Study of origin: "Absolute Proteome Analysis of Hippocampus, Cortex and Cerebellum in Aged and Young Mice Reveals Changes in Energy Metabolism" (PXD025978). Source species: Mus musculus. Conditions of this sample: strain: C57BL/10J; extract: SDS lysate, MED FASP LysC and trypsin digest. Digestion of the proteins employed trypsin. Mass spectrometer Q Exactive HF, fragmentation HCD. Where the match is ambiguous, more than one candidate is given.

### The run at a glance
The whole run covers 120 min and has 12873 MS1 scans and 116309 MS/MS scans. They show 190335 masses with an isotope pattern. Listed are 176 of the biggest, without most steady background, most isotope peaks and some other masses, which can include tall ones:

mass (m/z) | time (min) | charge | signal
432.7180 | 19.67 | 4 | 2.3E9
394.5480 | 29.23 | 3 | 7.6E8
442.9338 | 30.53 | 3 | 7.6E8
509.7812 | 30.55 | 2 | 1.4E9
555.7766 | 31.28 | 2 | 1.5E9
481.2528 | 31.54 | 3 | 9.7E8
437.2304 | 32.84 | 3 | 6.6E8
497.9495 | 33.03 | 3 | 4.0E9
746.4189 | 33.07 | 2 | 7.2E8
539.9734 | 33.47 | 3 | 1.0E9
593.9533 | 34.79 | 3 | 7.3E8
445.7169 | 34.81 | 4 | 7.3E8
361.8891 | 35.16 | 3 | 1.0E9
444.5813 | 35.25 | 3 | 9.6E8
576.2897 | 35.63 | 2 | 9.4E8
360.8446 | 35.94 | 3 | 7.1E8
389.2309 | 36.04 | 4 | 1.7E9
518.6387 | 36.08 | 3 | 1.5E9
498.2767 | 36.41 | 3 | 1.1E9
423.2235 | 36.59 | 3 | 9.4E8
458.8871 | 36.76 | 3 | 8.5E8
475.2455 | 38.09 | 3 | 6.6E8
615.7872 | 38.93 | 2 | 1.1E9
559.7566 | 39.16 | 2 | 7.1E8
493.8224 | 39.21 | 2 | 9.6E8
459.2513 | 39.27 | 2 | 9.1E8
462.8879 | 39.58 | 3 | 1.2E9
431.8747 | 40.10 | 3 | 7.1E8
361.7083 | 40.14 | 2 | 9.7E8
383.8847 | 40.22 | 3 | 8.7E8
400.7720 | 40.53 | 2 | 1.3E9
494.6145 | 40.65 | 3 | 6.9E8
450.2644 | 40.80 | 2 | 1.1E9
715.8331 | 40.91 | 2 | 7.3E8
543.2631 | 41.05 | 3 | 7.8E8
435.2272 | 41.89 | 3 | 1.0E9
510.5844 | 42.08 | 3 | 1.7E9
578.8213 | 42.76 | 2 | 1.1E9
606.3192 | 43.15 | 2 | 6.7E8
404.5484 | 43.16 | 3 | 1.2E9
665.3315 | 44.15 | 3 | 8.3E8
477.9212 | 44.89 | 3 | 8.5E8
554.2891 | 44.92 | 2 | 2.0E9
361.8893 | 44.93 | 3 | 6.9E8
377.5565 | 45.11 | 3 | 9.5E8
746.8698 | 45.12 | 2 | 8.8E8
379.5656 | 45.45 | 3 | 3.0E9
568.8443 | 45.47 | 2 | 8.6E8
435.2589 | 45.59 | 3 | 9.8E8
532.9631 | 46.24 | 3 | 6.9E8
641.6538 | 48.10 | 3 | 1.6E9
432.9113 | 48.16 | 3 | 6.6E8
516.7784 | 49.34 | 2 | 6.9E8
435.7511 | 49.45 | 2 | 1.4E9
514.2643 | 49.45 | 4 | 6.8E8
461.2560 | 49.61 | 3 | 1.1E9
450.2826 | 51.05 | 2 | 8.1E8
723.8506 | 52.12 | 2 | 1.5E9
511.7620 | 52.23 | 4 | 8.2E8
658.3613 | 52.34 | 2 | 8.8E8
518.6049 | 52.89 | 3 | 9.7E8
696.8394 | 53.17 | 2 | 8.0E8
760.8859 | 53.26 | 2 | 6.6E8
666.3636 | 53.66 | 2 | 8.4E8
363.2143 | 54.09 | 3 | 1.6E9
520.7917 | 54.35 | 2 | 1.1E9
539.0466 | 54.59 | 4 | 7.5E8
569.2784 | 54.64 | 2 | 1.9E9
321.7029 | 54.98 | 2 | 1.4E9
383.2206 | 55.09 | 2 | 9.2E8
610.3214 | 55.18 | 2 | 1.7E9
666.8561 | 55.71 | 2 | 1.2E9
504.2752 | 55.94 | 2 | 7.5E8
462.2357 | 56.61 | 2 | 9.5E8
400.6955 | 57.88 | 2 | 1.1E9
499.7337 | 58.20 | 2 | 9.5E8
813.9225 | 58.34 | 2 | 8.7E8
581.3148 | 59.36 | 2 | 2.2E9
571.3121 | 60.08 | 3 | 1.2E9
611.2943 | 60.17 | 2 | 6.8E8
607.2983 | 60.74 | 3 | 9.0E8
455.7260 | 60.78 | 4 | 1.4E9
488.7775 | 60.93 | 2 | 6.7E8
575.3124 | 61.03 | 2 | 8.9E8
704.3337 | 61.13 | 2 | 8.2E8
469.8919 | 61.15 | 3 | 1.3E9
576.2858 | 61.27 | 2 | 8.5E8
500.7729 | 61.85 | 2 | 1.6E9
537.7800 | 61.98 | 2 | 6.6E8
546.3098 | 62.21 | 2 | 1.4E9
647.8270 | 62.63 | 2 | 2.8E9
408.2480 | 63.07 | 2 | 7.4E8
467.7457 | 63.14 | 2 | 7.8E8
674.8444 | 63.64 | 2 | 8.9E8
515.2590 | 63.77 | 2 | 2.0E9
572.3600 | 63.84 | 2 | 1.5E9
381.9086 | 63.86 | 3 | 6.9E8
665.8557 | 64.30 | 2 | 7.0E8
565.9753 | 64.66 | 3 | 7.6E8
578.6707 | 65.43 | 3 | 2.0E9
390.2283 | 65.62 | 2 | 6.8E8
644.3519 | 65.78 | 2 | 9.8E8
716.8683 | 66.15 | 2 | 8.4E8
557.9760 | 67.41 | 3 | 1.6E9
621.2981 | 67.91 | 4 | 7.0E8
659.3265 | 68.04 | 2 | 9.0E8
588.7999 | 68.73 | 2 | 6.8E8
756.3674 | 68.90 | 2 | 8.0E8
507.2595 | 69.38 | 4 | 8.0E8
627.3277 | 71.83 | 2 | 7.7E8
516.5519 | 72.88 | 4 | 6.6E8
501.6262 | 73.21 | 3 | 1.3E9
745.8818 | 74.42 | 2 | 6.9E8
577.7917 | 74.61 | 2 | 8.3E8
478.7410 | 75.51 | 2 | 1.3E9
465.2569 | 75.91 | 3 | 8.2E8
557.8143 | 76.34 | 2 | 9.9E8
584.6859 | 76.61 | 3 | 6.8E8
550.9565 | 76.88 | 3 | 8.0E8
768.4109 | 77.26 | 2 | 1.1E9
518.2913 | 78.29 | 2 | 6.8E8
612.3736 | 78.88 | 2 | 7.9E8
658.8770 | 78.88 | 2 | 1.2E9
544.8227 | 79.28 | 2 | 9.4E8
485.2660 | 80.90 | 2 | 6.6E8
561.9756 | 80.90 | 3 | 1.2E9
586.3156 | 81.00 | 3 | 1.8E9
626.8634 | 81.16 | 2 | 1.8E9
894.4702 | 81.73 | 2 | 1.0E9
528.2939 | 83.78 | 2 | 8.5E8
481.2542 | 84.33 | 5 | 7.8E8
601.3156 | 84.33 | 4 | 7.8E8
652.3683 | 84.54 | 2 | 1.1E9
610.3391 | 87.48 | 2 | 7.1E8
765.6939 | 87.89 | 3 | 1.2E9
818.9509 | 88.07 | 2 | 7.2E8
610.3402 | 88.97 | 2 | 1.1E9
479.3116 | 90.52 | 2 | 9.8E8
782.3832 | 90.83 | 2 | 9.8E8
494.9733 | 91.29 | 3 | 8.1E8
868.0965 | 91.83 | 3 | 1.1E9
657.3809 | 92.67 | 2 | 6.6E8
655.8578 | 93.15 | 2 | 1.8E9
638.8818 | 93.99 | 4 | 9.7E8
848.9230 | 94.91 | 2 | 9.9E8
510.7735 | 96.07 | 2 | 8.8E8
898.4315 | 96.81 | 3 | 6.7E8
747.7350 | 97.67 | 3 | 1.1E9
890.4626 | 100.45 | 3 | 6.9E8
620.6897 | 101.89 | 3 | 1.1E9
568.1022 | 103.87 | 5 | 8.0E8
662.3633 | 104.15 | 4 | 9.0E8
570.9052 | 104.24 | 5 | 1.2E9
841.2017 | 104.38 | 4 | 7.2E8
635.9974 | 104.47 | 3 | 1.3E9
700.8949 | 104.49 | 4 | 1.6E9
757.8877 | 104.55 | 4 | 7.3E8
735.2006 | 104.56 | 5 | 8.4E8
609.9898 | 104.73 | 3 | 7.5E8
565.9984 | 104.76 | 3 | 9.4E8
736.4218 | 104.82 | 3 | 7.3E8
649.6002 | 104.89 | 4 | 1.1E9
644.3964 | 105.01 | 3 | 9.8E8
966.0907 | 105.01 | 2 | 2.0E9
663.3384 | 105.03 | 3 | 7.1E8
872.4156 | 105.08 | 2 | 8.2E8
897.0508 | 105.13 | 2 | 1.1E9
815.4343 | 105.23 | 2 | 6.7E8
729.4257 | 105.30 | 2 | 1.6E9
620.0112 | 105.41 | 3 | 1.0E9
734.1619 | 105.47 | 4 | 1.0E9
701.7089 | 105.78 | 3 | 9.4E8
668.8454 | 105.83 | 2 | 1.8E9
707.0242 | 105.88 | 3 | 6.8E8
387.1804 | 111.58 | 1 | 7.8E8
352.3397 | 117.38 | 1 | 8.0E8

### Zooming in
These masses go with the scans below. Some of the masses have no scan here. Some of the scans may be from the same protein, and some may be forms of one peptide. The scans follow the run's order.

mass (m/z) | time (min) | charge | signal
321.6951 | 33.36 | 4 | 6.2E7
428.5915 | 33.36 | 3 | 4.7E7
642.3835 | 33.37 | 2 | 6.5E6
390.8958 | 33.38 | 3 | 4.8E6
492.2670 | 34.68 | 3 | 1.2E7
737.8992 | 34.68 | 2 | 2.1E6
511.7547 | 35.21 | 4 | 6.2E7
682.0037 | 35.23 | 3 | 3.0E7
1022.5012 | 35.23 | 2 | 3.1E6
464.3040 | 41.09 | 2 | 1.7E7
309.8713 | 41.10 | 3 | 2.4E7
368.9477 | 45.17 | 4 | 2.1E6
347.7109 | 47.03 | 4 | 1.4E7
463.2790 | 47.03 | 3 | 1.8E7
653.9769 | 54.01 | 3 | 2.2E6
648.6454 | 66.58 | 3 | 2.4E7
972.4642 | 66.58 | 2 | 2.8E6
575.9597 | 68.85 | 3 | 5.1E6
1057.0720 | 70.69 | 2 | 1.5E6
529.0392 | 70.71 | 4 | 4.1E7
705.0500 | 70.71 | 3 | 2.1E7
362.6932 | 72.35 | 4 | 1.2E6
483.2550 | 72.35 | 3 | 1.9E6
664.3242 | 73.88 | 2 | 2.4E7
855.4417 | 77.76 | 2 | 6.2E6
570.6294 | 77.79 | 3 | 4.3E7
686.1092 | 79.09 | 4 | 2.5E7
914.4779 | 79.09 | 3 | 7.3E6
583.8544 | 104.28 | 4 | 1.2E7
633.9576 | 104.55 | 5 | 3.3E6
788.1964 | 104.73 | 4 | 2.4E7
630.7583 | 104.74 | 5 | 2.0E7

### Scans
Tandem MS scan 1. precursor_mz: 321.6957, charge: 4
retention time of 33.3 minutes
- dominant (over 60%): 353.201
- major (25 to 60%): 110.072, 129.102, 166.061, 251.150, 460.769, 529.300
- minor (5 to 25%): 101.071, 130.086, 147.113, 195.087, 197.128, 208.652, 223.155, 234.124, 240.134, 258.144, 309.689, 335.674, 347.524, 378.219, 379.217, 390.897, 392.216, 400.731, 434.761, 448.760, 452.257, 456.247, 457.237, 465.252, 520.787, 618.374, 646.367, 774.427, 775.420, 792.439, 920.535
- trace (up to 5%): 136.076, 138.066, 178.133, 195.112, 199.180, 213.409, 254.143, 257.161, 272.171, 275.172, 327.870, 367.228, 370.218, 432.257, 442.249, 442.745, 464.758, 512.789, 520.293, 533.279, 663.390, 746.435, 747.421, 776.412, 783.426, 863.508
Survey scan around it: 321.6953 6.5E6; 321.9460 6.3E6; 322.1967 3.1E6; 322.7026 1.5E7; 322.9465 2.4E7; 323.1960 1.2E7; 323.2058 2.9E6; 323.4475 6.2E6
Peak assignments: 147.113 -> y1; 275.172 -> y2; 863.508 -> y7; 432.257 -> y7++; 920.535 -> y8; 460.769 -> y8++; 529.300 -> y9++; 353.201 -> y9+++; 390.897 -> y10+++; 367.228 -> b7++; 448.760 -> b8++; 129.102 -> y1-H2O; 130.086 -> y1-NH3; 257.161 -> y2-H2O; 258.144 -> y2-NH3; 452.257 -> y8-NH3++; 520.787 -> y9-NH3++; 199.180 -> a2; 195.087 -> internal-HG; 223.155 -> internal-IH-CO; 251.150 -> internal-IH; 370.218 -> internal-GGVR; 101.071 -> imm Q; 110.072 -> imm H; 136.076 -> imm Y
Best match: LIHGGVRYLQK
Chance of being right: 0.99
Other candidates: n/a

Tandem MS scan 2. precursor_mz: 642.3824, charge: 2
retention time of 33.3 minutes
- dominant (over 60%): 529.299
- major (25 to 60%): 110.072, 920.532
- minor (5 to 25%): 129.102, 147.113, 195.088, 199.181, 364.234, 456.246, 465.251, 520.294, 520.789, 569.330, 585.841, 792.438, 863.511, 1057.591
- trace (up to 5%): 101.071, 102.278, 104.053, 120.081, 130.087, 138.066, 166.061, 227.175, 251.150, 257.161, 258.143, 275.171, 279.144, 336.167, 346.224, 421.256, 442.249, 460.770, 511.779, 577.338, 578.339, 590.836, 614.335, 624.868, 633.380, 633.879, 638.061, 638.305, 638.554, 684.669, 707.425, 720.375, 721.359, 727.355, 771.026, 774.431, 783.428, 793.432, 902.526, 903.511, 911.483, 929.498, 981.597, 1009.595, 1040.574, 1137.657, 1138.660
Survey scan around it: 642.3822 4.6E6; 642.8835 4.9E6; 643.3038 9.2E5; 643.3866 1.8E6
The same neutral mass as scan 1, at another charge and at about the same time. Recurring here: scan 1's y1, y2, y7, y8, y8++ and y9++.
Peak assignments: 147.113 -> y1; 275.171 -> y2; 707.425 -> y5; 863.511 -> y7; 920.532 -> y8; 460.770 -> y8++; 1057.591 -> y9; 529.299 -> y9++; 585.841 -> y10++; 227.175 -> b2; 364.234 -> b3; 421.256 -> b4; 1009.595 -> b9; 1137.657 -> b10; 569.330 -> b10++; 129.102 -> y1-H2O; 130.087 -> y1-NH3; 257.161 -> y2-H2O; 258.143 -> y2-NH3; 903.511 -> y8-NH3; 1040.574 -> y9-NH3; 520.789 -> y9-NH3++; 346.224 -> b3-H2O; 199.181 -> a2; 981.597 -> a9; 633.380 -> parent-H2O++; 195.088 -> internal-HG; 251.150 -> internal-IH; 101.071 -> imm Q; 110.072 -> imm H; 1138.660 -> b10 M+1
Best match: LIHGGVRYLQK
Chance of being right: 0.99
Other candidates: n/a

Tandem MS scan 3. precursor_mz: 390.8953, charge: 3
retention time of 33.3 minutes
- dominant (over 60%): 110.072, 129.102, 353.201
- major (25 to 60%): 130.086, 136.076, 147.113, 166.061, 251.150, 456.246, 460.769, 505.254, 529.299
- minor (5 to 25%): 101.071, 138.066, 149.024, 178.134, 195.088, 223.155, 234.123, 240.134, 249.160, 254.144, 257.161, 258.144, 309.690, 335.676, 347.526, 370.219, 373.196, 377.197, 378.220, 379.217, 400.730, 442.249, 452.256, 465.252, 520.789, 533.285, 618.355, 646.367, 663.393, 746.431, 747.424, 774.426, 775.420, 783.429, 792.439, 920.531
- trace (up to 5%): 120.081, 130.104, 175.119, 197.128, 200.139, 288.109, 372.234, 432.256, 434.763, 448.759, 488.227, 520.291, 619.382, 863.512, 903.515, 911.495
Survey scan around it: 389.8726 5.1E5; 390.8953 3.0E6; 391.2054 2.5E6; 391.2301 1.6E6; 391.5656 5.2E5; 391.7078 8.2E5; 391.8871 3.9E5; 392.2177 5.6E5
Against scan 2, this peptide measures about 113.09 Da lighter. The two peak together, so the shorter may have broken off the longer in the ion source. Recurring here: scan 2's y1, y7, y8, y8++ and y9++. Shifted by that mass: scan 2's b3 to 251.150 (b2 here).
Peak assignments: 147.113 -> y1; 863.512 -> y7; 432.256 -> y7++; 920.531 -> y8; 460.769 -> y8++; 529.299 -> y9++; 353.201 -> y9+++; 251.150 -> b2; 783.429 -> b7; 448.759 -> b8++; 129.102 -> y1-H2O; 130.086 -> y1-NH3; 257.161 -> y2-H2O; 258.144 -> y2-NH3; 452.256 -> y8-NH3++; 520.789 -> y9-NH3++; 223.155 -> a2; 370.219 -> internal-GGVR; 101.071 -> imm Q; 110.072 -> imm H; 136.076 -> imm Y; 130.104 -> y1-H2O M+1
Best match: IHGGVRYLQK
Chance of being right: 0.99
Other candidates: n/a

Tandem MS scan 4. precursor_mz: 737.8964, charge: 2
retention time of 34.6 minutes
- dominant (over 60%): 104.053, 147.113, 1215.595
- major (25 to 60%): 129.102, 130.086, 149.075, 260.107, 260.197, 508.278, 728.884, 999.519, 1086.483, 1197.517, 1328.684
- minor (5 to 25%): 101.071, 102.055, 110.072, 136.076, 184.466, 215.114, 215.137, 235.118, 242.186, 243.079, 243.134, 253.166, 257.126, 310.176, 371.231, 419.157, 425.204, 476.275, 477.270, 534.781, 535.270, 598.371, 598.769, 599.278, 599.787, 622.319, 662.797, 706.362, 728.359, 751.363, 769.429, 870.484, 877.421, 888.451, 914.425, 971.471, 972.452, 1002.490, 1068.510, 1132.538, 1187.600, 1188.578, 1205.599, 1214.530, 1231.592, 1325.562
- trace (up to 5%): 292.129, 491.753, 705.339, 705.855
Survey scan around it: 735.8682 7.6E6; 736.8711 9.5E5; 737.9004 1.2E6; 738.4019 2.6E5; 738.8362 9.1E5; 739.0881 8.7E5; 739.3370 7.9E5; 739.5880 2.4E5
Peak assignments: 147.113 -> y1; 260.197 -> y2; 476.275 -> y4; 706.362 -> y6; 877.421 -> y8; 1205.599 -> y11; 598.371 -> b5; 769.429 -> b7; 870.484 -> b8; 999.519 -> b9; 1215.595 -> b11; 1328.684 -> b12; 129.102 -> y1-H2O; 130.086 -> y1-NH3; 242.186 -> y2-H2O; 371.231 -> y3-H2O; 1187.600 -> y11-H2O; 1188.578 -> y11-NH3; 253.166 -> b2-NH3; 491.753 -> b9-NH3++; 534.781 -> b10-H2O++; 535.270 -> b10-NH3++; 599.787 -> b11-NH3++; 728.884 -> parent-H2O++; 215.137 -> internal-EL-CO; 243.134 -> internal-EL; 101.071 -> imm Q; 102.055 -> imm E
Best match: IRSQIGNTESELK
Chance of being right: 0.99
Other candidates: n/a

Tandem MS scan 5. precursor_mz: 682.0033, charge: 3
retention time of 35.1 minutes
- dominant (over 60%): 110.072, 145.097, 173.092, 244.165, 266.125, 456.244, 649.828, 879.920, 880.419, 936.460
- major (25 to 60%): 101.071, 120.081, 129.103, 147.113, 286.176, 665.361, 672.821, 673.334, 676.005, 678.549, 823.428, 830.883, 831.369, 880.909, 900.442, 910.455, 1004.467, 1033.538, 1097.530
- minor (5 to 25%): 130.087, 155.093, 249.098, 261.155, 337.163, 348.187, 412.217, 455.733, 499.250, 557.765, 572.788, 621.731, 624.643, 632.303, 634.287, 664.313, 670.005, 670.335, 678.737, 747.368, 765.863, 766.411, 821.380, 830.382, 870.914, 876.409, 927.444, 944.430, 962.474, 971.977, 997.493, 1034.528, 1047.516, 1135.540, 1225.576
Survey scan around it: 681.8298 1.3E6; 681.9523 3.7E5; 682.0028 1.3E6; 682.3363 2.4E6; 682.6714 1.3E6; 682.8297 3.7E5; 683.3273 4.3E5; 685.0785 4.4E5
Peak assignments: 147.113 -> y1; 665.361 -> y6; 766.411 -> y7; 823.428 -> y8; 412.217 -> y8++; 910.455 -> y9; 455.733 -> y9++; 997.493 -> y10; 499.250 -> y10++; 572.788 -> y11++; 765.863 -> y14++; 830.382 -> y15++; 879.920 -> y16++; 936.460 -> y17++; 624.643 -> y17+++; 971.977 -> y18++; 173.092 -> b2; 286.176 -> b3; 900.442 -> b8; 1047.516 -> b9; 129.103 -> y1-H2O; 130.087 -> y1-NH3; 821.380 -> y15-H2O++; 870.914 -> y16-H2O++; 145.097 -> a2; 676.005 -> parent-H2O+++; 120.081 -> imm F; 830.883 -> y15++ M+1; 880.419 -> y16++ M+1
Best match: TALVERDDFSSGTSSRSTK
Chance of being right: 0.99
Other candidates: n/a
Likely also present: HQAFM(+15.99)AELASNK [z=2] - 261.155 -> y2; 266.125 -> b2; 337.163 -> b3; 348.187 -> y3; 944.430 -> b8; 1097.530 -> y10

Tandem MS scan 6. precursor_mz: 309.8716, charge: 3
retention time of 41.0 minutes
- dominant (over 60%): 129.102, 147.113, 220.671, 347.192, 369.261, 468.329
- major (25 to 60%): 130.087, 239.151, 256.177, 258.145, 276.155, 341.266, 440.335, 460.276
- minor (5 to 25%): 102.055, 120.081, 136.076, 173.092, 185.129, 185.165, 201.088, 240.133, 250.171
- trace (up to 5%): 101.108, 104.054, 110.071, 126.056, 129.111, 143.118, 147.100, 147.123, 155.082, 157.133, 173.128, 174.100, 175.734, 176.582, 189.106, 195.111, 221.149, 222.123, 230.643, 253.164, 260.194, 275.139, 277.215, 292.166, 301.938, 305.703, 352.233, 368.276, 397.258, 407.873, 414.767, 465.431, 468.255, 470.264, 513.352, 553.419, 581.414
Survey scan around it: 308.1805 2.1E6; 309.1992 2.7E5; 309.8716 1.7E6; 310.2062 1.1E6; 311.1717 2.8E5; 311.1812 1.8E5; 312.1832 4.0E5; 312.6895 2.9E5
Peak assignments: 147.113 -> y1; 276.155 -> y2; 347.192 -> y3; 174.100 -> y3++; 460.276 -> y4; 230.643 -> y4++; 414.767 -> y7++; 256.177 -> b2; 369.261 -> b3; 468.329 -> b4; 581.414 -> b5; 129.102 -> y1-H2O; 130.087 -> y1-NH3; 258.145 -> y2-H2O; 239.151 -> b2-NH3; 120.081 -> b2-NH3++; 352.233 -> b3-NH3; 341.266 -> a3; 440.335 -> a4; 553.419 -> a5; 157.133 -> internal-IA-CO; 173.092 -> internal-AE-CO; 185.129 -> internal-IA; 201.088 -> internal-AE; 101.108 -> imm K; 102.055 -> imm E
Best match: VRLVIAEK
Chance of being right: 0.99
Other candidates: n/a

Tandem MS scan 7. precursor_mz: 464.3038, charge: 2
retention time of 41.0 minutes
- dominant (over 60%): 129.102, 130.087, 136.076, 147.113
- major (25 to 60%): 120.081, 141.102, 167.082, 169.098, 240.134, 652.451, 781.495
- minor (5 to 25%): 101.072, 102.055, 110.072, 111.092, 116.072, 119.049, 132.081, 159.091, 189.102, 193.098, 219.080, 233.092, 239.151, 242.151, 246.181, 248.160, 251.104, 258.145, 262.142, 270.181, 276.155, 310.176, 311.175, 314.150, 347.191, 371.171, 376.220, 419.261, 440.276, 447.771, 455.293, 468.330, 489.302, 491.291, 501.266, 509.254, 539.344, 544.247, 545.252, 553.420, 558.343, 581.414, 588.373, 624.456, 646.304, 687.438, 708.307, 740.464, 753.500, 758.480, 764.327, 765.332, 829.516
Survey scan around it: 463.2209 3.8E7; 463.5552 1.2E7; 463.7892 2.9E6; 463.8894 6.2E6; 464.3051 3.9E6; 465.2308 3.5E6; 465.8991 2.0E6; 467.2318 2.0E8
Same neutral mass as scan 6, in a different charge state and at about the same time. The peaks in common include scan 6's b4, b5, y1, y2 and y3.
Peak assignments: 147.113 -> y1; 276.155 -> y2; 347.191 -> y3; 468.330 -> b4; 581.414 -> b5; 652.451 -> b6; 781.495 -> b7; 129.102 -> y1-H2O; 130.087 -> y1-NH3; 258.145 -> y2-H2O; 239.151 -> b2-NH3; 553.420 -> a5; 624.456 -> a6; 753.500 -> a7; 102.055 -> imm E
Best match: VRLVIAEK
Chance of being right: 0.98
Other candidates: n/a

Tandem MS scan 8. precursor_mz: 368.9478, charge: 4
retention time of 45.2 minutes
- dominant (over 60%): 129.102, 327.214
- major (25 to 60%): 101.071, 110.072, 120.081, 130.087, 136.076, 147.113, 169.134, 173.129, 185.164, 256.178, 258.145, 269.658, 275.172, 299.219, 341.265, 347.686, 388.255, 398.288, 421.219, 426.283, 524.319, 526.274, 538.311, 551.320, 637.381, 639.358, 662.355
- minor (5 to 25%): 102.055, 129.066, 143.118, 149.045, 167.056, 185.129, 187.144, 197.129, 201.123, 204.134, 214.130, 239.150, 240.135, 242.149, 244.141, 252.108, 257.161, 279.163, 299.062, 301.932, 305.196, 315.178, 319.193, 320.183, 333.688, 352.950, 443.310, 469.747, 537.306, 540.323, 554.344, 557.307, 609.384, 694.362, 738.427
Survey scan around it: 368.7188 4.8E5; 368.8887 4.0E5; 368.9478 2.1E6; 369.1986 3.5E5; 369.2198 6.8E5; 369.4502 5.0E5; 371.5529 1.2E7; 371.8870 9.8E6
Peak assignments: 147.113 -> y1; 275.172 -> y2; 388.255 -> y3; 244.141 -> b2; 315.178 -> b3; 557.307 -> b5; 694.362 -> b6; 347.686 -> b6++; 421.219 -> b7++; 469.747 -> b8++; 129.102 -> y1-H2O; 130.087 -> y1-NH3; 257.161 -> y2-H2O; 258.145 -> y2-NH3; 352.950 -> parent-CH4SO++++; 101.071 -> imm Q; 102.055 -> imm E; 110.072 -> imm H; 120.081 -> imm F
Best match: SRALEHFPM(+15.99)LQK
Chance of being right: 0.99
Other candidates: n/a

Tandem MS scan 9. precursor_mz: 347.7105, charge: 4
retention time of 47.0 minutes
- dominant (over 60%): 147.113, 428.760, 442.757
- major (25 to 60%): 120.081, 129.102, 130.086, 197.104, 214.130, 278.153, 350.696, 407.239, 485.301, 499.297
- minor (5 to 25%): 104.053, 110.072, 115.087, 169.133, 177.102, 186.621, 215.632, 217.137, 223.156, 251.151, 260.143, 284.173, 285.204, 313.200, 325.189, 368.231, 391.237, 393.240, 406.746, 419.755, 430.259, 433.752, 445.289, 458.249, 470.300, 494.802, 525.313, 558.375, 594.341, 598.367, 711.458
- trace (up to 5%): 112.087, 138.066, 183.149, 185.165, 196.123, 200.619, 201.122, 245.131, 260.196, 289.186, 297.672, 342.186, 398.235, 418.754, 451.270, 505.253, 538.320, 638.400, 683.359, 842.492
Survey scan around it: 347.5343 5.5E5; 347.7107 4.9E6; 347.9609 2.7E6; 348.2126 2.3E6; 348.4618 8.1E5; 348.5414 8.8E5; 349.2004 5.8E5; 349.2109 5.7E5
Peak assignments: 147.113 -> y1; 278.153 -> y2; 391.237 -> y3; 196.123 -> y3++; 494.802 -> y9++; 538.320 -> y10++; 214.130 -> b2; 313.200 -> b3; 200.619 -> b4++; 350.696 -> b7++; 407.239 -> b8++; 442.757 -> b9++; 499.297 -> b10++; 129.102 -> y1-H2O; 130.086 -> y1-NH3; 260.143 -> y2-H2O; 197.104 -> b2-NH3; 683.359 -> b7-NH3; 342.186 -> b7-NH3++; 398.235 -> b8-H2O++; 433.752 -> b9-H2O++; 285.204 -> a3; 217.137 -> internal-LM-CO; 245.131 -> internal-LM; 104.053 -> imm M; 112.087 -> imm R-NH3
Best match: GRVSGSRLAILMK
Chance of being right: 0.99
Other candidates: n/a

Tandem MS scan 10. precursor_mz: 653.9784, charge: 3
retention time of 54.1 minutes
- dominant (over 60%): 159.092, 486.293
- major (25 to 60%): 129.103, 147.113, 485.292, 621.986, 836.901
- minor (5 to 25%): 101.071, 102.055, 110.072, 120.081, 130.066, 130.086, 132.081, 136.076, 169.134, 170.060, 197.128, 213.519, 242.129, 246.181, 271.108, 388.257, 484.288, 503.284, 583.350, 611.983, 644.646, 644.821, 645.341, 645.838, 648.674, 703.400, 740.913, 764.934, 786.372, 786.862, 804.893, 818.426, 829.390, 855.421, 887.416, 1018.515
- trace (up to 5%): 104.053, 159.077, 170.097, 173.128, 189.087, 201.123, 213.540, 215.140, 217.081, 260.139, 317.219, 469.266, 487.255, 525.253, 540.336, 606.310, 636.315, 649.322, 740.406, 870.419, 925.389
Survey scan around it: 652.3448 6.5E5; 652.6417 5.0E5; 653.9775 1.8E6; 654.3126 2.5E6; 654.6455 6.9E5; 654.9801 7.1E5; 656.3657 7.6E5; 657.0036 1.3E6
Peak assignments: 147.113 -> y1; 246.181 -> y2; 317.219 -> y3; 388.257 -> y4; 503.284 -> y5; 703.400 -> y7; 818.426 -> y8; 1018.515 -> y10; 786.372 -> y14++; 836.901 -> y15++; 887.416 -> y16++; 129.103 -> y1-H2O; 130.086 -> y1-NH3; 804.893 -> y15-CH4SO++; 855.421 -> y16-CH4SO++; 925.389 -> b7-NH3; 260.139 -> a2; 102.055 -> imm E; 104.053 -> imm M; 136.076 -> imm Y; 159.092 -> imm W
Best match: WTTYRSM(+15.99)AEDTVDAAVK
Chance of being right: 0.99
Other candidates: n/a

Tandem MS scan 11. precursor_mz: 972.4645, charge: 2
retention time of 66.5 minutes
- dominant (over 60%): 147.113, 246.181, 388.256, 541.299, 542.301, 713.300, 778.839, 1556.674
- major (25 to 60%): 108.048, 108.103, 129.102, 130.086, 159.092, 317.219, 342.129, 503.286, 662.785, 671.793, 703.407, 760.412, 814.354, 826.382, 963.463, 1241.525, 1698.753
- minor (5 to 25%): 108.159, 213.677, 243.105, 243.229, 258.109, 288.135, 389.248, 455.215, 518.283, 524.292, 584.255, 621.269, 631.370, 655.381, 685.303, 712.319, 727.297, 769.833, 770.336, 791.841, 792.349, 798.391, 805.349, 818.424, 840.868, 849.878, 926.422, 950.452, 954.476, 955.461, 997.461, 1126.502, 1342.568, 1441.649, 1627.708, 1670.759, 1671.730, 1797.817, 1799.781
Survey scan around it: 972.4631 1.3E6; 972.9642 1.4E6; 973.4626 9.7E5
Compared with scan 10, this peptide measures about 16.00 Da lighter. Shared peaks include scan 10's y1, y2, y3, y4, y5, y7 and y8.
Peak assignments: 147.113 -> y1; 246.181 -> y2; 317.219 -> y3; 388.256 -> y4; 503.286 -> y5; 703.407 -> y7; 818.424 -> y8; 288.135 -> b2; 926.422 -> b7; 997.461 -> b8; 1126.502 -> b9; 1241.525 -> b10; 621.269 -> b10++; 1342.568 -> b11; 671.793 -> b11++; 1441.649 -> b12; 1556.674 -> b13; 778.839 -> b13++; 1627.708 -> b14; 814.354 -> b14++; 1698.753 -> b15; 849.878 -> b15++; 1797.817 -> b16; 129.102 -> y1-H2O; 130.086 -> y1-NH3; 662.785 -> b11-H2O++; 712.319 -> b12-H2O++; 769.833 -> b13-H2O++; 805.349 -> b14-H2O++; 840.868 -> b15-H2O++; 1670.759 -> a15; 963.463 -> parent-H2O++; 258.109 -> internal-DAA; 159.092 -> imm W; 770.336 -> b13-H2O++ M+1
Best match: WTTYRSMAEDTVDAAVK
Chance of being right: 0.99
Other candidates: n/a

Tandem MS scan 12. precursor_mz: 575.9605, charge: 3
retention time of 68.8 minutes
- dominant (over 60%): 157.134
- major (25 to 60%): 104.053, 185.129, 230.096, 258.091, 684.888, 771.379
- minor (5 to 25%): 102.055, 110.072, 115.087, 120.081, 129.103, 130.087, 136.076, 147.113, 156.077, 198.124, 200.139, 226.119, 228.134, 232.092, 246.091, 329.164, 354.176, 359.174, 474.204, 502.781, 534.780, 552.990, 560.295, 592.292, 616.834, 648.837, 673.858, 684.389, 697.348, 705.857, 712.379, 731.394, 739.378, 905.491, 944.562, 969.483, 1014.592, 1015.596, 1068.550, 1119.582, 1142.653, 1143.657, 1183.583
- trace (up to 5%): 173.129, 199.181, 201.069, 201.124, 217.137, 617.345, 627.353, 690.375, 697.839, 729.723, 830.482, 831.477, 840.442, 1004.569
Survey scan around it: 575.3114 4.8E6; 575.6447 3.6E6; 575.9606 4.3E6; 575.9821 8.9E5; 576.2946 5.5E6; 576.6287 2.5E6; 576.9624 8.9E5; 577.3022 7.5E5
Peak assignments: 147.113 -> y1; 712.379 -> y5; 840.442 -> y6; 969.483 -> y7; 1068.550 -> y8; 534.780 -> y8++; 1183.583 -> y9; 592.292 -> y9++; 648.837 -> y10++; 705.857 -> y11++; 771.379 -> y12++; 185.129 -> b2; 129.103 -> y1-H2O; 130.087 -> y1-NH3; 905.491 -> y7-CH4SO; 502.781 -> y8-CH4SO++; 1119.582 -> y9-CH4SO; 560.295 -> y9-CH4SO++; 616.834 -> y10-CH4SO++; 673.858 -> y11-CH4SO++; 697.348 -> y11-NH3++; 739.378 -> b7-H2O; 157.134 -> a2; 200.139 -> internal-NL-CO; 228.134 -> internal-NL; 246.091 -> internal-MN; 359.174 -> internal-IMN; 474.204 -> internal-MNLD; 102.055 -> imm E; 104.053 -> imm M; 136.076 -> imm Y
Best match: AIMNLDVEQYRM(+15.99)VK
Chance of being right: 0.99
Other candidates: n/a

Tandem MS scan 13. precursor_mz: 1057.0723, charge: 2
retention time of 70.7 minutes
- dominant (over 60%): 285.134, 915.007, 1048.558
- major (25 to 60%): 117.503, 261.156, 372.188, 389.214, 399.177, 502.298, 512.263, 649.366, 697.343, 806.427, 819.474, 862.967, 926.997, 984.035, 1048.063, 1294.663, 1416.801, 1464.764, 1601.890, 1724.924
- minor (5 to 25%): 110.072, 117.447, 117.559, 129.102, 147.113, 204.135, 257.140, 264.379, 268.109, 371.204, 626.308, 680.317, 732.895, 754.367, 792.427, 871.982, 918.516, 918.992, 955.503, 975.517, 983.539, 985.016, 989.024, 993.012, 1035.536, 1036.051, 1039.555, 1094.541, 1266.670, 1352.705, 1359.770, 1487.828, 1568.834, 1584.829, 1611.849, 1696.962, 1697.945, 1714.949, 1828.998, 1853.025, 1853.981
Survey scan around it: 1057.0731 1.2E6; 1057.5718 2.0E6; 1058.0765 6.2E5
Peak assignments: 147.113 -> y1; 204.135 -> y2; 261.156 -> y3; 389.214 -> y4; 502.298 -> y5; 649.366 -> y6; 819.474 -> y8; 1359.770 -> y13; 1416.801 -> y14; 1487.828 -> y15; 1601.890 -> y16; 1714.949 -> y17; 1828.998 -> y18; 915.007 -> y18++; 983.539 -> y19++; 285.134 -> b2; 399.177 -> b3; 512.263 -> b4; 626.308 -> b5; 697.343 -> b6; 754.367 -> b7; 1094.541 -> b10; 1294.663 -> b12; 1464.764 -> b14; 732.895 -> b14++; 1611.849 -> b15; 806.427 -> b15++; 1724.924 -> b16; 862.967 -> b16++; 926.997 -> b17++; 955.503 -> b18++; 984.035 -> b19++; 129.102 -> y1-H2O; 371.204 -> y4-H2O; 372.188 -> y4-NH3; 1584.829 -> y16-NH3; 792.427 -> y16-H2O++; 1696.962 -> y17-H2O; 1697.945 -> y17-NH3; 680.317 -> b6-NH3; 975.517 -> b19-NH3++; 257.140 -> a2; 1266.670 -> a12; 1048.063 -> parent-H2O++; 1048.558 -> parent-NH3++; 110.072 -> imm H
Best match: FHNLNAGPSRTVGLFLQGGK
Chance of being right: 0.99
Other candidates: n/a

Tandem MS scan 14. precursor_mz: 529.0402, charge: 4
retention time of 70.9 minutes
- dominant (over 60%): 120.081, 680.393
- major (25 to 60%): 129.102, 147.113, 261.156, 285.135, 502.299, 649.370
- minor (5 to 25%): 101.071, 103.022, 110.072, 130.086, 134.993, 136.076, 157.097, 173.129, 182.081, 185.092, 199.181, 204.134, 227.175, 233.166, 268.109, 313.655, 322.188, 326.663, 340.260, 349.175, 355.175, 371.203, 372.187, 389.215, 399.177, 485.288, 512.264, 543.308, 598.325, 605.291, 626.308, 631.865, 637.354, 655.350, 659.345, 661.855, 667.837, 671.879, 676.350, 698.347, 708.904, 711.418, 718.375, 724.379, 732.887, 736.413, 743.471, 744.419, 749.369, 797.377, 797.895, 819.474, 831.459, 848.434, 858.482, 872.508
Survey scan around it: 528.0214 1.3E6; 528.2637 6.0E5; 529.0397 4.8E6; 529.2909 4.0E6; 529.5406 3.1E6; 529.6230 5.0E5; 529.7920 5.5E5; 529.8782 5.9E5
Same neutral mass as scan 13, at another charge and at about the same time. The peaks in common include that scan's b14++, y1, y2, y3, y4, y5, y6 and y8.
Peak assignments: 147.113 -> y1; 204.134 -> y2; 261.156 -> y3; 389.215 -> y4; 502.299 -> y5; 649.370 -> y6; 819.474 -> y8; 631.865 -> y12++; 680.393 -> y13++; 708.904 -> y14++; 744.419 -> y15++; 285.135 -> b2; 399.177 -> b3; 512.264 -> b4; 626.308 -> b5; 313.655 -> b5++; 349.175 -> b6++; 676.350 -> b13++; 732.887 -> b14++; 129.102 -> y1-H2O; 130.086 -> y1-NH3; 371.203 -> y4-H2O; 372.187 -> y4-NH3; 671.879 -> y13-NH3++; 667.837 -> b13-NH3++; 724.379 -> b14-NH3++; 157.097 -> internal-VG; 185.092 -> internal-PS; 101.071 -> imm Q; 110.072 -> imm H; 120.081 -> imm F
Best match: FHNLNAGPSRTVGLFLQGGK
Chance of being right: 0.99
Other candidates: n/a

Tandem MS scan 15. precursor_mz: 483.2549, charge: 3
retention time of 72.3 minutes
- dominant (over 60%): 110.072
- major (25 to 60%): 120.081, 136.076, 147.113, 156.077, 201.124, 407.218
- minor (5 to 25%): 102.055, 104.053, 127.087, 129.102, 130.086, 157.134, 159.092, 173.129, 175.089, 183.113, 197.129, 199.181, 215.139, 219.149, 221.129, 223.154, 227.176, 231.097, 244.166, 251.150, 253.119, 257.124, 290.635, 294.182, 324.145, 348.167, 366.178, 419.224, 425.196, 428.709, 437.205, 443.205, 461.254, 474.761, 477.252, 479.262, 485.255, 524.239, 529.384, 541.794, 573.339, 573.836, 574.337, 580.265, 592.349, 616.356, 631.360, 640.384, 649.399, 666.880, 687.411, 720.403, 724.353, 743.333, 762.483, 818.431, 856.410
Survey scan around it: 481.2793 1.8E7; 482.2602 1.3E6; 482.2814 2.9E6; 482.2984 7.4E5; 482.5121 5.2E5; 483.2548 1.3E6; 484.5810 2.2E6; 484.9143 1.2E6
Peak assignments: 156.077 -> y1; 257.124 -> y2; 443.205 -> y3; 580.265 -> y4; 290.635 -> y4++; 743.333 -> y5; 856.410 -> y6; 428.709 -> y6++; 485.255 -> y7++; 541.794 -> y8++; 407.218 -> y9+++; 366.178 -> b3; 479.262 -> b4; 592.349 -> b5; 425.196 -> y3-H2O; 348.167 -> b3-H2O; 461.254 -> b4-H2O; 574.337 -> b5-H2O; 687.411 -> b6-H2O; 102.055 -> a1; 201.124 -> a2; 477.252 -> parent-H2O+++; 199.181 -> internal-LI-CO; 223.154 -> internal-HL-CO; 227.176 -> internal-LI; 251.150 -> internal-HL; 324.145 -> internal-HW; 110.072 -> imm H; 136.076 -> imm Y; 159.092 -> imm W
Best match: EVHLILYHWTH
Chance of being right: 0.99
Other candidates: n/a

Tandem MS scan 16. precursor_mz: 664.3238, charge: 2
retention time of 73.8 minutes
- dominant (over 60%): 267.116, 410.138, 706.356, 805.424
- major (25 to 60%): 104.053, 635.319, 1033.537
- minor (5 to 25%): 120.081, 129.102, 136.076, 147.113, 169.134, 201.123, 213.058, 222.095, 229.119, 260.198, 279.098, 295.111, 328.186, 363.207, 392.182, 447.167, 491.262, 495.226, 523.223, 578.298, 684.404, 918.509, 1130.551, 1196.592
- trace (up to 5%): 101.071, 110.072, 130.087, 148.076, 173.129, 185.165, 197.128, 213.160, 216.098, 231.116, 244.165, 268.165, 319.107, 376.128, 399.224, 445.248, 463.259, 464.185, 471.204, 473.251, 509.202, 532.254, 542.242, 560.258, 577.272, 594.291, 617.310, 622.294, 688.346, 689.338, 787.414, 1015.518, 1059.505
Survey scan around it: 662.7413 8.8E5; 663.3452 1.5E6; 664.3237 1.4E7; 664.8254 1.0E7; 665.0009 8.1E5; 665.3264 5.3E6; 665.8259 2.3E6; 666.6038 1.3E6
Peak assignments: 147.113 -> y1; 260.198 -> y2; 363.207 -> y3; 491.262 -> y4; 578.298 -> y5; 635.319 -> y6; 706.356 -> y7; 805.424 -> y8; 918.509 -> y9; 1033.537 -> y10; 1196.592 -> y11; 295.111 -> b2; 410.138 -> b3; 523.223 -> b4; 622.294 -> b5; 129.102 -> y1-H2O; 130.087 -> y1-NH3; 473.251 -> y4-H2O; 617.310 -> y6-H2O; 688.346 -> y7-H2O; 787.414 -> y8-H2O; 1015.518 -> y10-H2O; 267.116 -> a2; 495.226 -> a4; 185.165 -> internal-LV-CO; 201.123 -> internal-DL-CO; 213.160 -> internal-LV; 216.098 -> internal-SQ; 229.119 -> internal-DL; 279.098 -> internal-YD; 319.107 -> internal-SQC; 328.186 -> internal-DLV; 376.128 -> internal-GSQC; 392.182 -> internal-YDL; 399.224 -> internal-DLVA; 101.071 -> imm Q; 104.053 -> imm M; 136.076 -> imm Y
Best match: MYDLVAGSQCLK
Chance of being right: 0.99
Other candidates: n/a

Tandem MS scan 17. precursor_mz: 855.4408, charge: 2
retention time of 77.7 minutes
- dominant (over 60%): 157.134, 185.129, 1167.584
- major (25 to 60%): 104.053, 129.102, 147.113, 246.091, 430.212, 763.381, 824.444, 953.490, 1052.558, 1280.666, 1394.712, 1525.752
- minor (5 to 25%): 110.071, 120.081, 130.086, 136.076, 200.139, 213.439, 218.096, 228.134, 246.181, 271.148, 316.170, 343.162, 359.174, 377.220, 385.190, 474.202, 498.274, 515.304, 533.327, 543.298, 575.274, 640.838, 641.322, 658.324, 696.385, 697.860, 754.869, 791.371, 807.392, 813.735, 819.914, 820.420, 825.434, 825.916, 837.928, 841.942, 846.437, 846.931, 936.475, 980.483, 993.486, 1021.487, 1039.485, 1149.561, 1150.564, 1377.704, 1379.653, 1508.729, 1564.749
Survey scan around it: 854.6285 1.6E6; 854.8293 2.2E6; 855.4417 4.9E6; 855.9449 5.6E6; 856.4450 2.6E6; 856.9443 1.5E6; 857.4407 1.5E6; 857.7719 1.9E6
Relative to scan 12, the neutral mass is about 15.99 Da lighter. Shared peaks include that scan's b2 and y1. Moved by the same mass: scan 12's y5 to 696.385, y6 to 824.444, y7 to 953.490, y8 to 1052.558, y9 to 1167.584.
Peak assignments: 147.113 -> y1; 246.181 -> y2; 377.220 -> y3; 533.327 -> y4; 696.385 -> y5; 824.444 -> y6; 953.490 -> y7; 1052.558 -> y8; 1167.584 -> y9; 1280.666 -> y10; 640.838 -> y10++; 1394.712 -> y11; 697.860 -> y11++; 1525.752 -> y12; 763.381 -> y12++; 819.914 -> y13++; 185.129 -> b2; 316.170 -> b3; 430.212 -> b4; 543.298 -> b5; 658.324 -> b6; 129.102 -> y1-H2O; 130.086 -> y1-NH3; 1150.564 -> y9-NH3; 1508.729 -> y12-NH3; 754.869 -> y12-NH3++; 157.134 -> a2; 515.304 -> a5; 846.437 -> parent-H2O++; 846.931 -> parent-NH3++; 200.139 -> internal-NL-CO; 218.096 -> internal-MN-CO; 228.134 -> internal-NL; 246.091 -> internal-MN; 343.162 -> internal-NLD; 359.174 -> internal-IMN; 474.202 -> internal-MNLD; 104.053 -> imm M; 136.076 -> imm Y; 820.420 -> y13++ M+1
Best match: AIMNLDVEQYRMVK
Chance of being right: 0.99
Other candidates: n/a

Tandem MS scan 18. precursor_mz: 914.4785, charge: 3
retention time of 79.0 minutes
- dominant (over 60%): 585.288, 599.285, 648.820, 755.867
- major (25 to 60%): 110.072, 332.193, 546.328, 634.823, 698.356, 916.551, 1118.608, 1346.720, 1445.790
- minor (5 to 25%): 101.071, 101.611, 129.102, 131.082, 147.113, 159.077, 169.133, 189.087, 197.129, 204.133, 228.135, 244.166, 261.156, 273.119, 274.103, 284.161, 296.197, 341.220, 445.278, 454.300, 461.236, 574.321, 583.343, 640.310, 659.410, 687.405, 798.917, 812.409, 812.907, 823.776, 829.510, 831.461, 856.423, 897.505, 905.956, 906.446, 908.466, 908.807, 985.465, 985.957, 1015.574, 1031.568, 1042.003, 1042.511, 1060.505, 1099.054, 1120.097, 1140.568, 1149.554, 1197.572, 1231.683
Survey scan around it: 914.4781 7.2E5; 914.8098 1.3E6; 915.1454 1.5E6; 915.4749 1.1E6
Peak assignments: 147.113 -> y1; 204.133 -> y2; 261.156 -> y3; 131.082 -> y3++; 332.193 -> y4; 445.278 -> y5; 546.328 -> y6; 659.410 -> y7; 829.510 -> y9; 916.551 -> y10; 1031.568 -> y11; 1118.608 -> y12; 1231.683 -> y13; 1346.720 -> y14; 1445.790 -> y15; 1120.097 -> y22++; 159.077 -> b2; 274.103 -> b3; 1060.505 -> b10; 1197.572 -> b11; 599.285 -> b11++; 648.820 -> b12++; 698.356 -> b13++; 755.867 -> b14++; 812.409 -> b15++; 985.465 -> b19++; 1042.003 -> b20++; 129.102 -> y1-H2O; 640.310 -> b12-NH3++; 1140.568 -> b22-NH3++; 908.466 -> parent-H2O+++; 908.807 -> parent-NH3+++; 101.071 -> imm Q; 110.072 -> imm H; 812.907 -> b15++ M+1; 1042.511 -> b20++ M+1
Best match: SADTQSISRNHVVDISDSGLITIAGGK
Chance of being right: 0.99
Other candidates: n/a

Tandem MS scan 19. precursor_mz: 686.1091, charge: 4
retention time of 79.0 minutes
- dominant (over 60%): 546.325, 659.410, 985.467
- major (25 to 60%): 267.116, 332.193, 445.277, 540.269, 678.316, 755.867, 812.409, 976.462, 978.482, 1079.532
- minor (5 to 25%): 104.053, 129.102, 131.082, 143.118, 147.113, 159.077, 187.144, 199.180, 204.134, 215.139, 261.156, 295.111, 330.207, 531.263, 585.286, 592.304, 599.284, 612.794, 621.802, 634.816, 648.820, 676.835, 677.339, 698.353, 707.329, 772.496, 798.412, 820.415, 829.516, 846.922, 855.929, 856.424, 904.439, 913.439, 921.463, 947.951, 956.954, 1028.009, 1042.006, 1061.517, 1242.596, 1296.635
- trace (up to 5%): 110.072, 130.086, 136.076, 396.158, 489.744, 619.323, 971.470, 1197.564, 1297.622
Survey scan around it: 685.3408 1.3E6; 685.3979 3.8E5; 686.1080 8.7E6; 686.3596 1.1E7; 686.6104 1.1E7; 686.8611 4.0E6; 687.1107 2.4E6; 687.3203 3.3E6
The same neutral mass as scan 18, in a different charge state and at about the same time. Shared peaks include scan 18's y2, y3, y3++, y4, y5, y6, y7 and y9.
Peak assignments: 147.113 -> y1; 204.134 -> y2; 261.156 -> y3; 131.082 -> y3++; 332.193 -> y4; 445.277 -> y5; 546.325 -> y6; 659.410 -> y7; 330.207 -> y7++; 772.496 -> y8; 829.516 -> y9; 159.077 -> b2; 1197.564 -> b11; 599.284 -> b11++; 1296.635 -> b12; 648.820 -> b12++; 698.353 -> b13++; 755.867 -> b14++; 812.409 -> b15++; 855.929 -> b16++; 913.439 -> b17++; 956.954 -> b18++; 985.467 -> b19++; 1042.006 -> b20++; 129.102 -> y1-H2O; 130.086 -> y1-NH3; 846.922 -> b16-H2O++; 904.439 -> b17-H2O++; 947.951 -> b18-H2O++; 976.462 -> b19-H2O++; 187.144 -> internal-IT-CO; 215.139 -> internal-IT; 110.072 -> imm H; 856.424 -> b16++ M+1
Best match: SADTQSISRNHVVDISDSGLITIAGGK
Chance of being right: 0.99
Other candidates: n/a

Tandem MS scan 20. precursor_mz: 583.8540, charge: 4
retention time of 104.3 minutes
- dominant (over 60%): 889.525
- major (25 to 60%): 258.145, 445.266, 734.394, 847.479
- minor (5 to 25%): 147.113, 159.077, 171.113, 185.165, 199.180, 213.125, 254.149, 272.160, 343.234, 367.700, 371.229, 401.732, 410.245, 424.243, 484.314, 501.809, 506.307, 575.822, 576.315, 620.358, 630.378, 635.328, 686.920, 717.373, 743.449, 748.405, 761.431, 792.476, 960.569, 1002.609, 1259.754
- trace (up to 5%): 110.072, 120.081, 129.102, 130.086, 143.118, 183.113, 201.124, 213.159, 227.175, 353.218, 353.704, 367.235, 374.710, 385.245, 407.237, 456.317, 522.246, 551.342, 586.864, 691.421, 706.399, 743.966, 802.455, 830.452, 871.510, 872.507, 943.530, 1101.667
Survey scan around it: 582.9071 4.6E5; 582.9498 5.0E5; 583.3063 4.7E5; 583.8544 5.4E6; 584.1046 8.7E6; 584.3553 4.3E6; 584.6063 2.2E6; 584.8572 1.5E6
Peak assignments: 147.113 -> y1; 691.421 -> y6; 792.476 -> y7; 889.525 -> y8; 445.266 -> y8++; 1002.609 -> y9; 501.809 -> y9++; 1101.667 -> y10; 551.342 -> y10++; 586.864 -> y11++; 1259.754 -> y12; 630.378 -> y12++; 686.920 -> y13++; 213.159 -> b2; 407.237 -> b4; 506.307 -> b5; 620.358 -> b6; 734.394 -> b7; 367.700 -> b7++; 847.479 -> b8; 424.243 -> b8++; 960.569 -> b9; 129.102 -> y1-H2O; 130.086 -> y1-NH3; 201.124 -> y2-NH3; 871.510 -> y8-H2O; 872.507 -> y8-NH3; 717.373 -> b7-NH3; 830.452 -> b8-NH3; 943.530 -> b9-NH3; 185.165 -> a2; 706.399 -> a7; 143.118 -> internal-LG-CO; 159.077 -> internal-SA; 171.113 -> internal-LG; 199.180 -> internal-IL-CO; 227.175 -> internal-IL; 254.149 -> internal-ISA-H2O; 258.145 -> internal-SAV; 272.160 -> internal-ISA; 371.229 -> internal-ISAV; 385.245 -> internal-LISA; 110.072 -> imm H; 120.081 -> imm F
Best match: VLGHVNNILISAVLPTAFRVAK
Chance of being right: 0.99
Other candidates: n/a

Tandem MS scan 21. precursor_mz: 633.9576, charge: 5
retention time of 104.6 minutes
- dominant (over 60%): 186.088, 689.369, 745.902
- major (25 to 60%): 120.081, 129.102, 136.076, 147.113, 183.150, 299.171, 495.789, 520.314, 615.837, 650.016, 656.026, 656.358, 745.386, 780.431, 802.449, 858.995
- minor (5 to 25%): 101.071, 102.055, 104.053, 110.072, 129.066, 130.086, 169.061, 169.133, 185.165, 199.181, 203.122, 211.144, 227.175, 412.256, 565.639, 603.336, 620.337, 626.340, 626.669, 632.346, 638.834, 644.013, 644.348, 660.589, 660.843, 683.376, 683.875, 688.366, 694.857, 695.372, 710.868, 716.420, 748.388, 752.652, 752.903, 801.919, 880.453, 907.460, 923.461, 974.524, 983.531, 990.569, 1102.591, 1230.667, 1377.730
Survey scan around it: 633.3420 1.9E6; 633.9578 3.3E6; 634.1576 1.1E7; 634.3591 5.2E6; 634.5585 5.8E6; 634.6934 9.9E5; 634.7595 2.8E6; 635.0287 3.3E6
Peak assignments: 147.113 -> y1; 520.314 -> y4; 780.431 -> y6; 990.569 -> y8; 495.789 -> y8++; 638.834 -> b11++; 695.372 -> b12++; 565.639 -> b15+++; 603.336 -> b16+++; 632.346 -> b17+++; 983.531 -> b18++; 656.026 -> b18+++; 688.366 -> b19+++; 129.102 -> y1-H2O; 130.086 -> y1-NH3; 974.524 -> b18-H2O++; 102.055 -> a1; 299.171 -> internal-ANL; 412.256 -> internal-ANLL; 104.053 -> imm M; 110.072 -> imm H; 136.076 -> imm Y; 656.358 -> b18+++ M+1
Best match: EALHERANLLEIAPHLSAPLPIM(+15.99)LPLYK
Chance of being right: 0.90
Other candidates: n/a

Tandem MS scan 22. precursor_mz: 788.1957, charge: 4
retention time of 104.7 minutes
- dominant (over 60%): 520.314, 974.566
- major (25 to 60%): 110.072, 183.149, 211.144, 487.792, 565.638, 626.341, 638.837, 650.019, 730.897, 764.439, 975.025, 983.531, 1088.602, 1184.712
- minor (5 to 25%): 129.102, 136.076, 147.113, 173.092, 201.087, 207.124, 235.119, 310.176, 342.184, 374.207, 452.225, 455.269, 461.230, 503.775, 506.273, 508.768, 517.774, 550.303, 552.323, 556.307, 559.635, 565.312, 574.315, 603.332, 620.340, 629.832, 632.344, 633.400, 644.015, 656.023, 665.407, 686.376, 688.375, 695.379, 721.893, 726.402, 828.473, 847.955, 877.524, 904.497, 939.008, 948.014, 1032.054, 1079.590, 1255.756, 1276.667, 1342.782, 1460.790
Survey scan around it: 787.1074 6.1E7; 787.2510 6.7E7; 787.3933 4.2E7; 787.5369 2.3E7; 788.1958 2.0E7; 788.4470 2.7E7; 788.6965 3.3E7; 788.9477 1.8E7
Relative to scan 21, this peptide measures about 16.00 Da lighter. Shared peaks include scan 21's b15+++, b16+++, b17+++, b18++, b18+++, b19+++, y1 and y4. Shifted by that mass, divided by the ion's charge: scan 21's y6 to 764.439, y8++ to 487.792.
Peak assignments: 147.113 -> y1; 310.176 -> y2; 520.314 -> y4; 633.400 -> y5; 764.439 -> y6; 877.524 -> y7; 487.792 -> y8++; 1184.712 -> y10; 1255.756 -> y11; 1342.782 -> y12; 201.087 -> b2; 461.230 -> b8++; 517.774 -> b9++; 574.315 -> b10++; 1276.667 -> b11; 638.837 -> b11++; 695.379 -> b12++; 1460.790 -> b13; 730.897 -> b13++; 847.955 -> b15++; 565.638 -> b15+++; 904.497 -> b16++; 603.332 -> b16+++; 948.014 -> b17++; 632.344 -> b17+++; 983.531 -> b18++; 656.023 -> b18+++; 1032.054 -> b19++; 688.375 -> b19+++; 1088.602 -> b20++; 129.102 -> y1-H2O; 374.207 -> y6-NH3++; 452.225 -> b8-H2O++; 508.768 -> b9-H2O++; 565.312 -> b10-H2O++; 629.832 -> b11-H2O++; 686.376 -> b12-H2O++; 721.893 -> b13-H2O++; 939.008 -> b17-H2O++; 975.025 -> b18-NH3++; 1079.590 -> b20-H2O++; 173.092 -> a2; 183.149 -> internal-PL-CO; 207.124 -> internal-PH-CO; 211.144 -> internal-PL; 235.119 -> internal-PH; 342.184 -> internal-PIM; 455.269 -> internal-LPIM; 506.273 -> internal-PHLSA; 552.323 -> internal-PLPIM; 665.407 -> internal-PLPIML; 110.072 -> imm H; 136.076 -> imm Y
Best match: EALHERANLLEIAPHLSAPLPIMLPLYK
Chance of being right: 0.99
Other candidates: n/a

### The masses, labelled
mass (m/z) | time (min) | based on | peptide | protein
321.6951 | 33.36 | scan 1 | LIHGGVRYLQK | Gpd2
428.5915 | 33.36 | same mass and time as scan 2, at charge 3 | LIHGGVRYLQK | Gpd2
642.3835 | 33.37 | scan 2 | LIHGGVRYLQK | Gpd2
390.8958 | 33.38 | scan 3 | IHGGVRYLQK | Gpd2
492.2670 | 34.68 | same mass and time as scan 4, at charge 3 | IRSQIGNTESELK | Gdap1
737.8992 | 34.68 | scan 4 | IRSQIGNTESELK | Gdap1
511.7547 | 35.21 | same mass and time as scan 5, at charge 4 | TALVERDDFSSGTSSRSTK | Gpd2
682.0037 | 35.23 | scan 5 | TALVERDDFSSGTSSRSTK | Gpd2
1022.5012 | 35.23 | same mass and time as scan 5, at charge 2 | TALVERDDFSSGTSSRSTK | Gpd2
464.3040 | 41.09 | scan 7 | VRLVIAEK | Gdap1 (or a close relative)
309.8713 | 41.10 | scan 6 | VRLVIAEK | Gdap1 (or a close relative)
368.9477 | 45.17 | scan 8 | SRALEHFPM(+15.99)LQK | Gpd2
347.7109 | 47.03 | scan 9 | GRVSGSRLAILMK | Gpd2
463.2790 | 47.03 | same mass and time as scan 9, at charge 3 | GRVSGSRLAILMK | Gpd2
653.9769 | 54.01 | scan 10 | WTTYRSM(+15.99)AEDTVDAAVK | Gpd2
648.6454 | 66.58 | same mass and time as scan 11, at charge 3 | WTTYRSMAEDTVDAAVK | Gpd2
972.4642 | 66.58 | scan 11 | WTTYRSMAEDTVDAAVK | Gpd2
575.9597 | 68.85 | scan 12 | AIMNLDVEQYRM(+15.99)VK | Gpd2
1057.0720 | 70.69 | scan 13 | FHNLNAGPSRTVGLFLQGGK | Gpd2
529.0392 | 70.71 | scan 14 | FHNLNAGPSRTVGLFLQGGK | Gpd2
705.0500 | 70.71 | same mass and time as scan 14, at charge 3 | FHNLNAGPSRTVGLFLQGGK | Gpd2
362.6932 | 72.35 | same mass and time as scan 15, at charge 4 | EVHLILYHWTH | Gdap1
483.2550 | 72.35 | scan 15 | EVHLILYHWTH | Gdap1
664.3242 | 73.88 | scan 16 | MYDLVAGSQCLK | Gpd2
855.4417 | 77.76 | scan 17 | AIMNLDVEQYRMVK | Gpd2
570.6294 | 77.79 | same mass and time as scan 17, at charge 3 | AIMNLDVEQYRMVK | Gpd2
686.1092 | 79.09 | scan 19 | SADTQSISRNHVVDISDSGLITIAGGK | Gpd2
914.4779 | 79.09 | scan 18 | SADTQSISRNHVVDISDSGLITIAGGK | Gpd2
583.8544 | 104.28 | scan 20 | VLGHVNNILISAVLPTAFRVAK | Gdap1
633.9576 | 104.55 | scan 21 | EALHERANLLEIAPHLSAPLPIM(+15.99)LPLYK | Gpd2
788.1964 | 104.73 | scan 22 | EALHERANLLEIAPHLSAPLPIMLPLYK | Gpd2
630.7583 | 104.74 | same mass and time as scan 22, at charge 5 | EALHERANLLEIAPHLSAPLPIMLPLYK | Gpd2

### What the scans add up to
- Scans 1, 2, 3, 5, 8, 9, 10, 11, 12, 13, 14, 16, 17, 18, 19, 21 and 22: 11 peptides of Glycerol-3-phosphate dehydrogenase, mitochondrial (Gpd2, Q64521). These scans cover residues 95-166, 179-190, 198-209, 410-473 and 694-706 of its 727 residues.
- Scans 4, 6, 7, 15 and 20: 4 peptides of Ganglioside-induced differentiation-associated protein 1 (Gdap1, O88741). These scans cover residues 23-33, 40-47, 160-172 and 292-313 of its 358 residues. 1 of the peptides could also come from a close relative.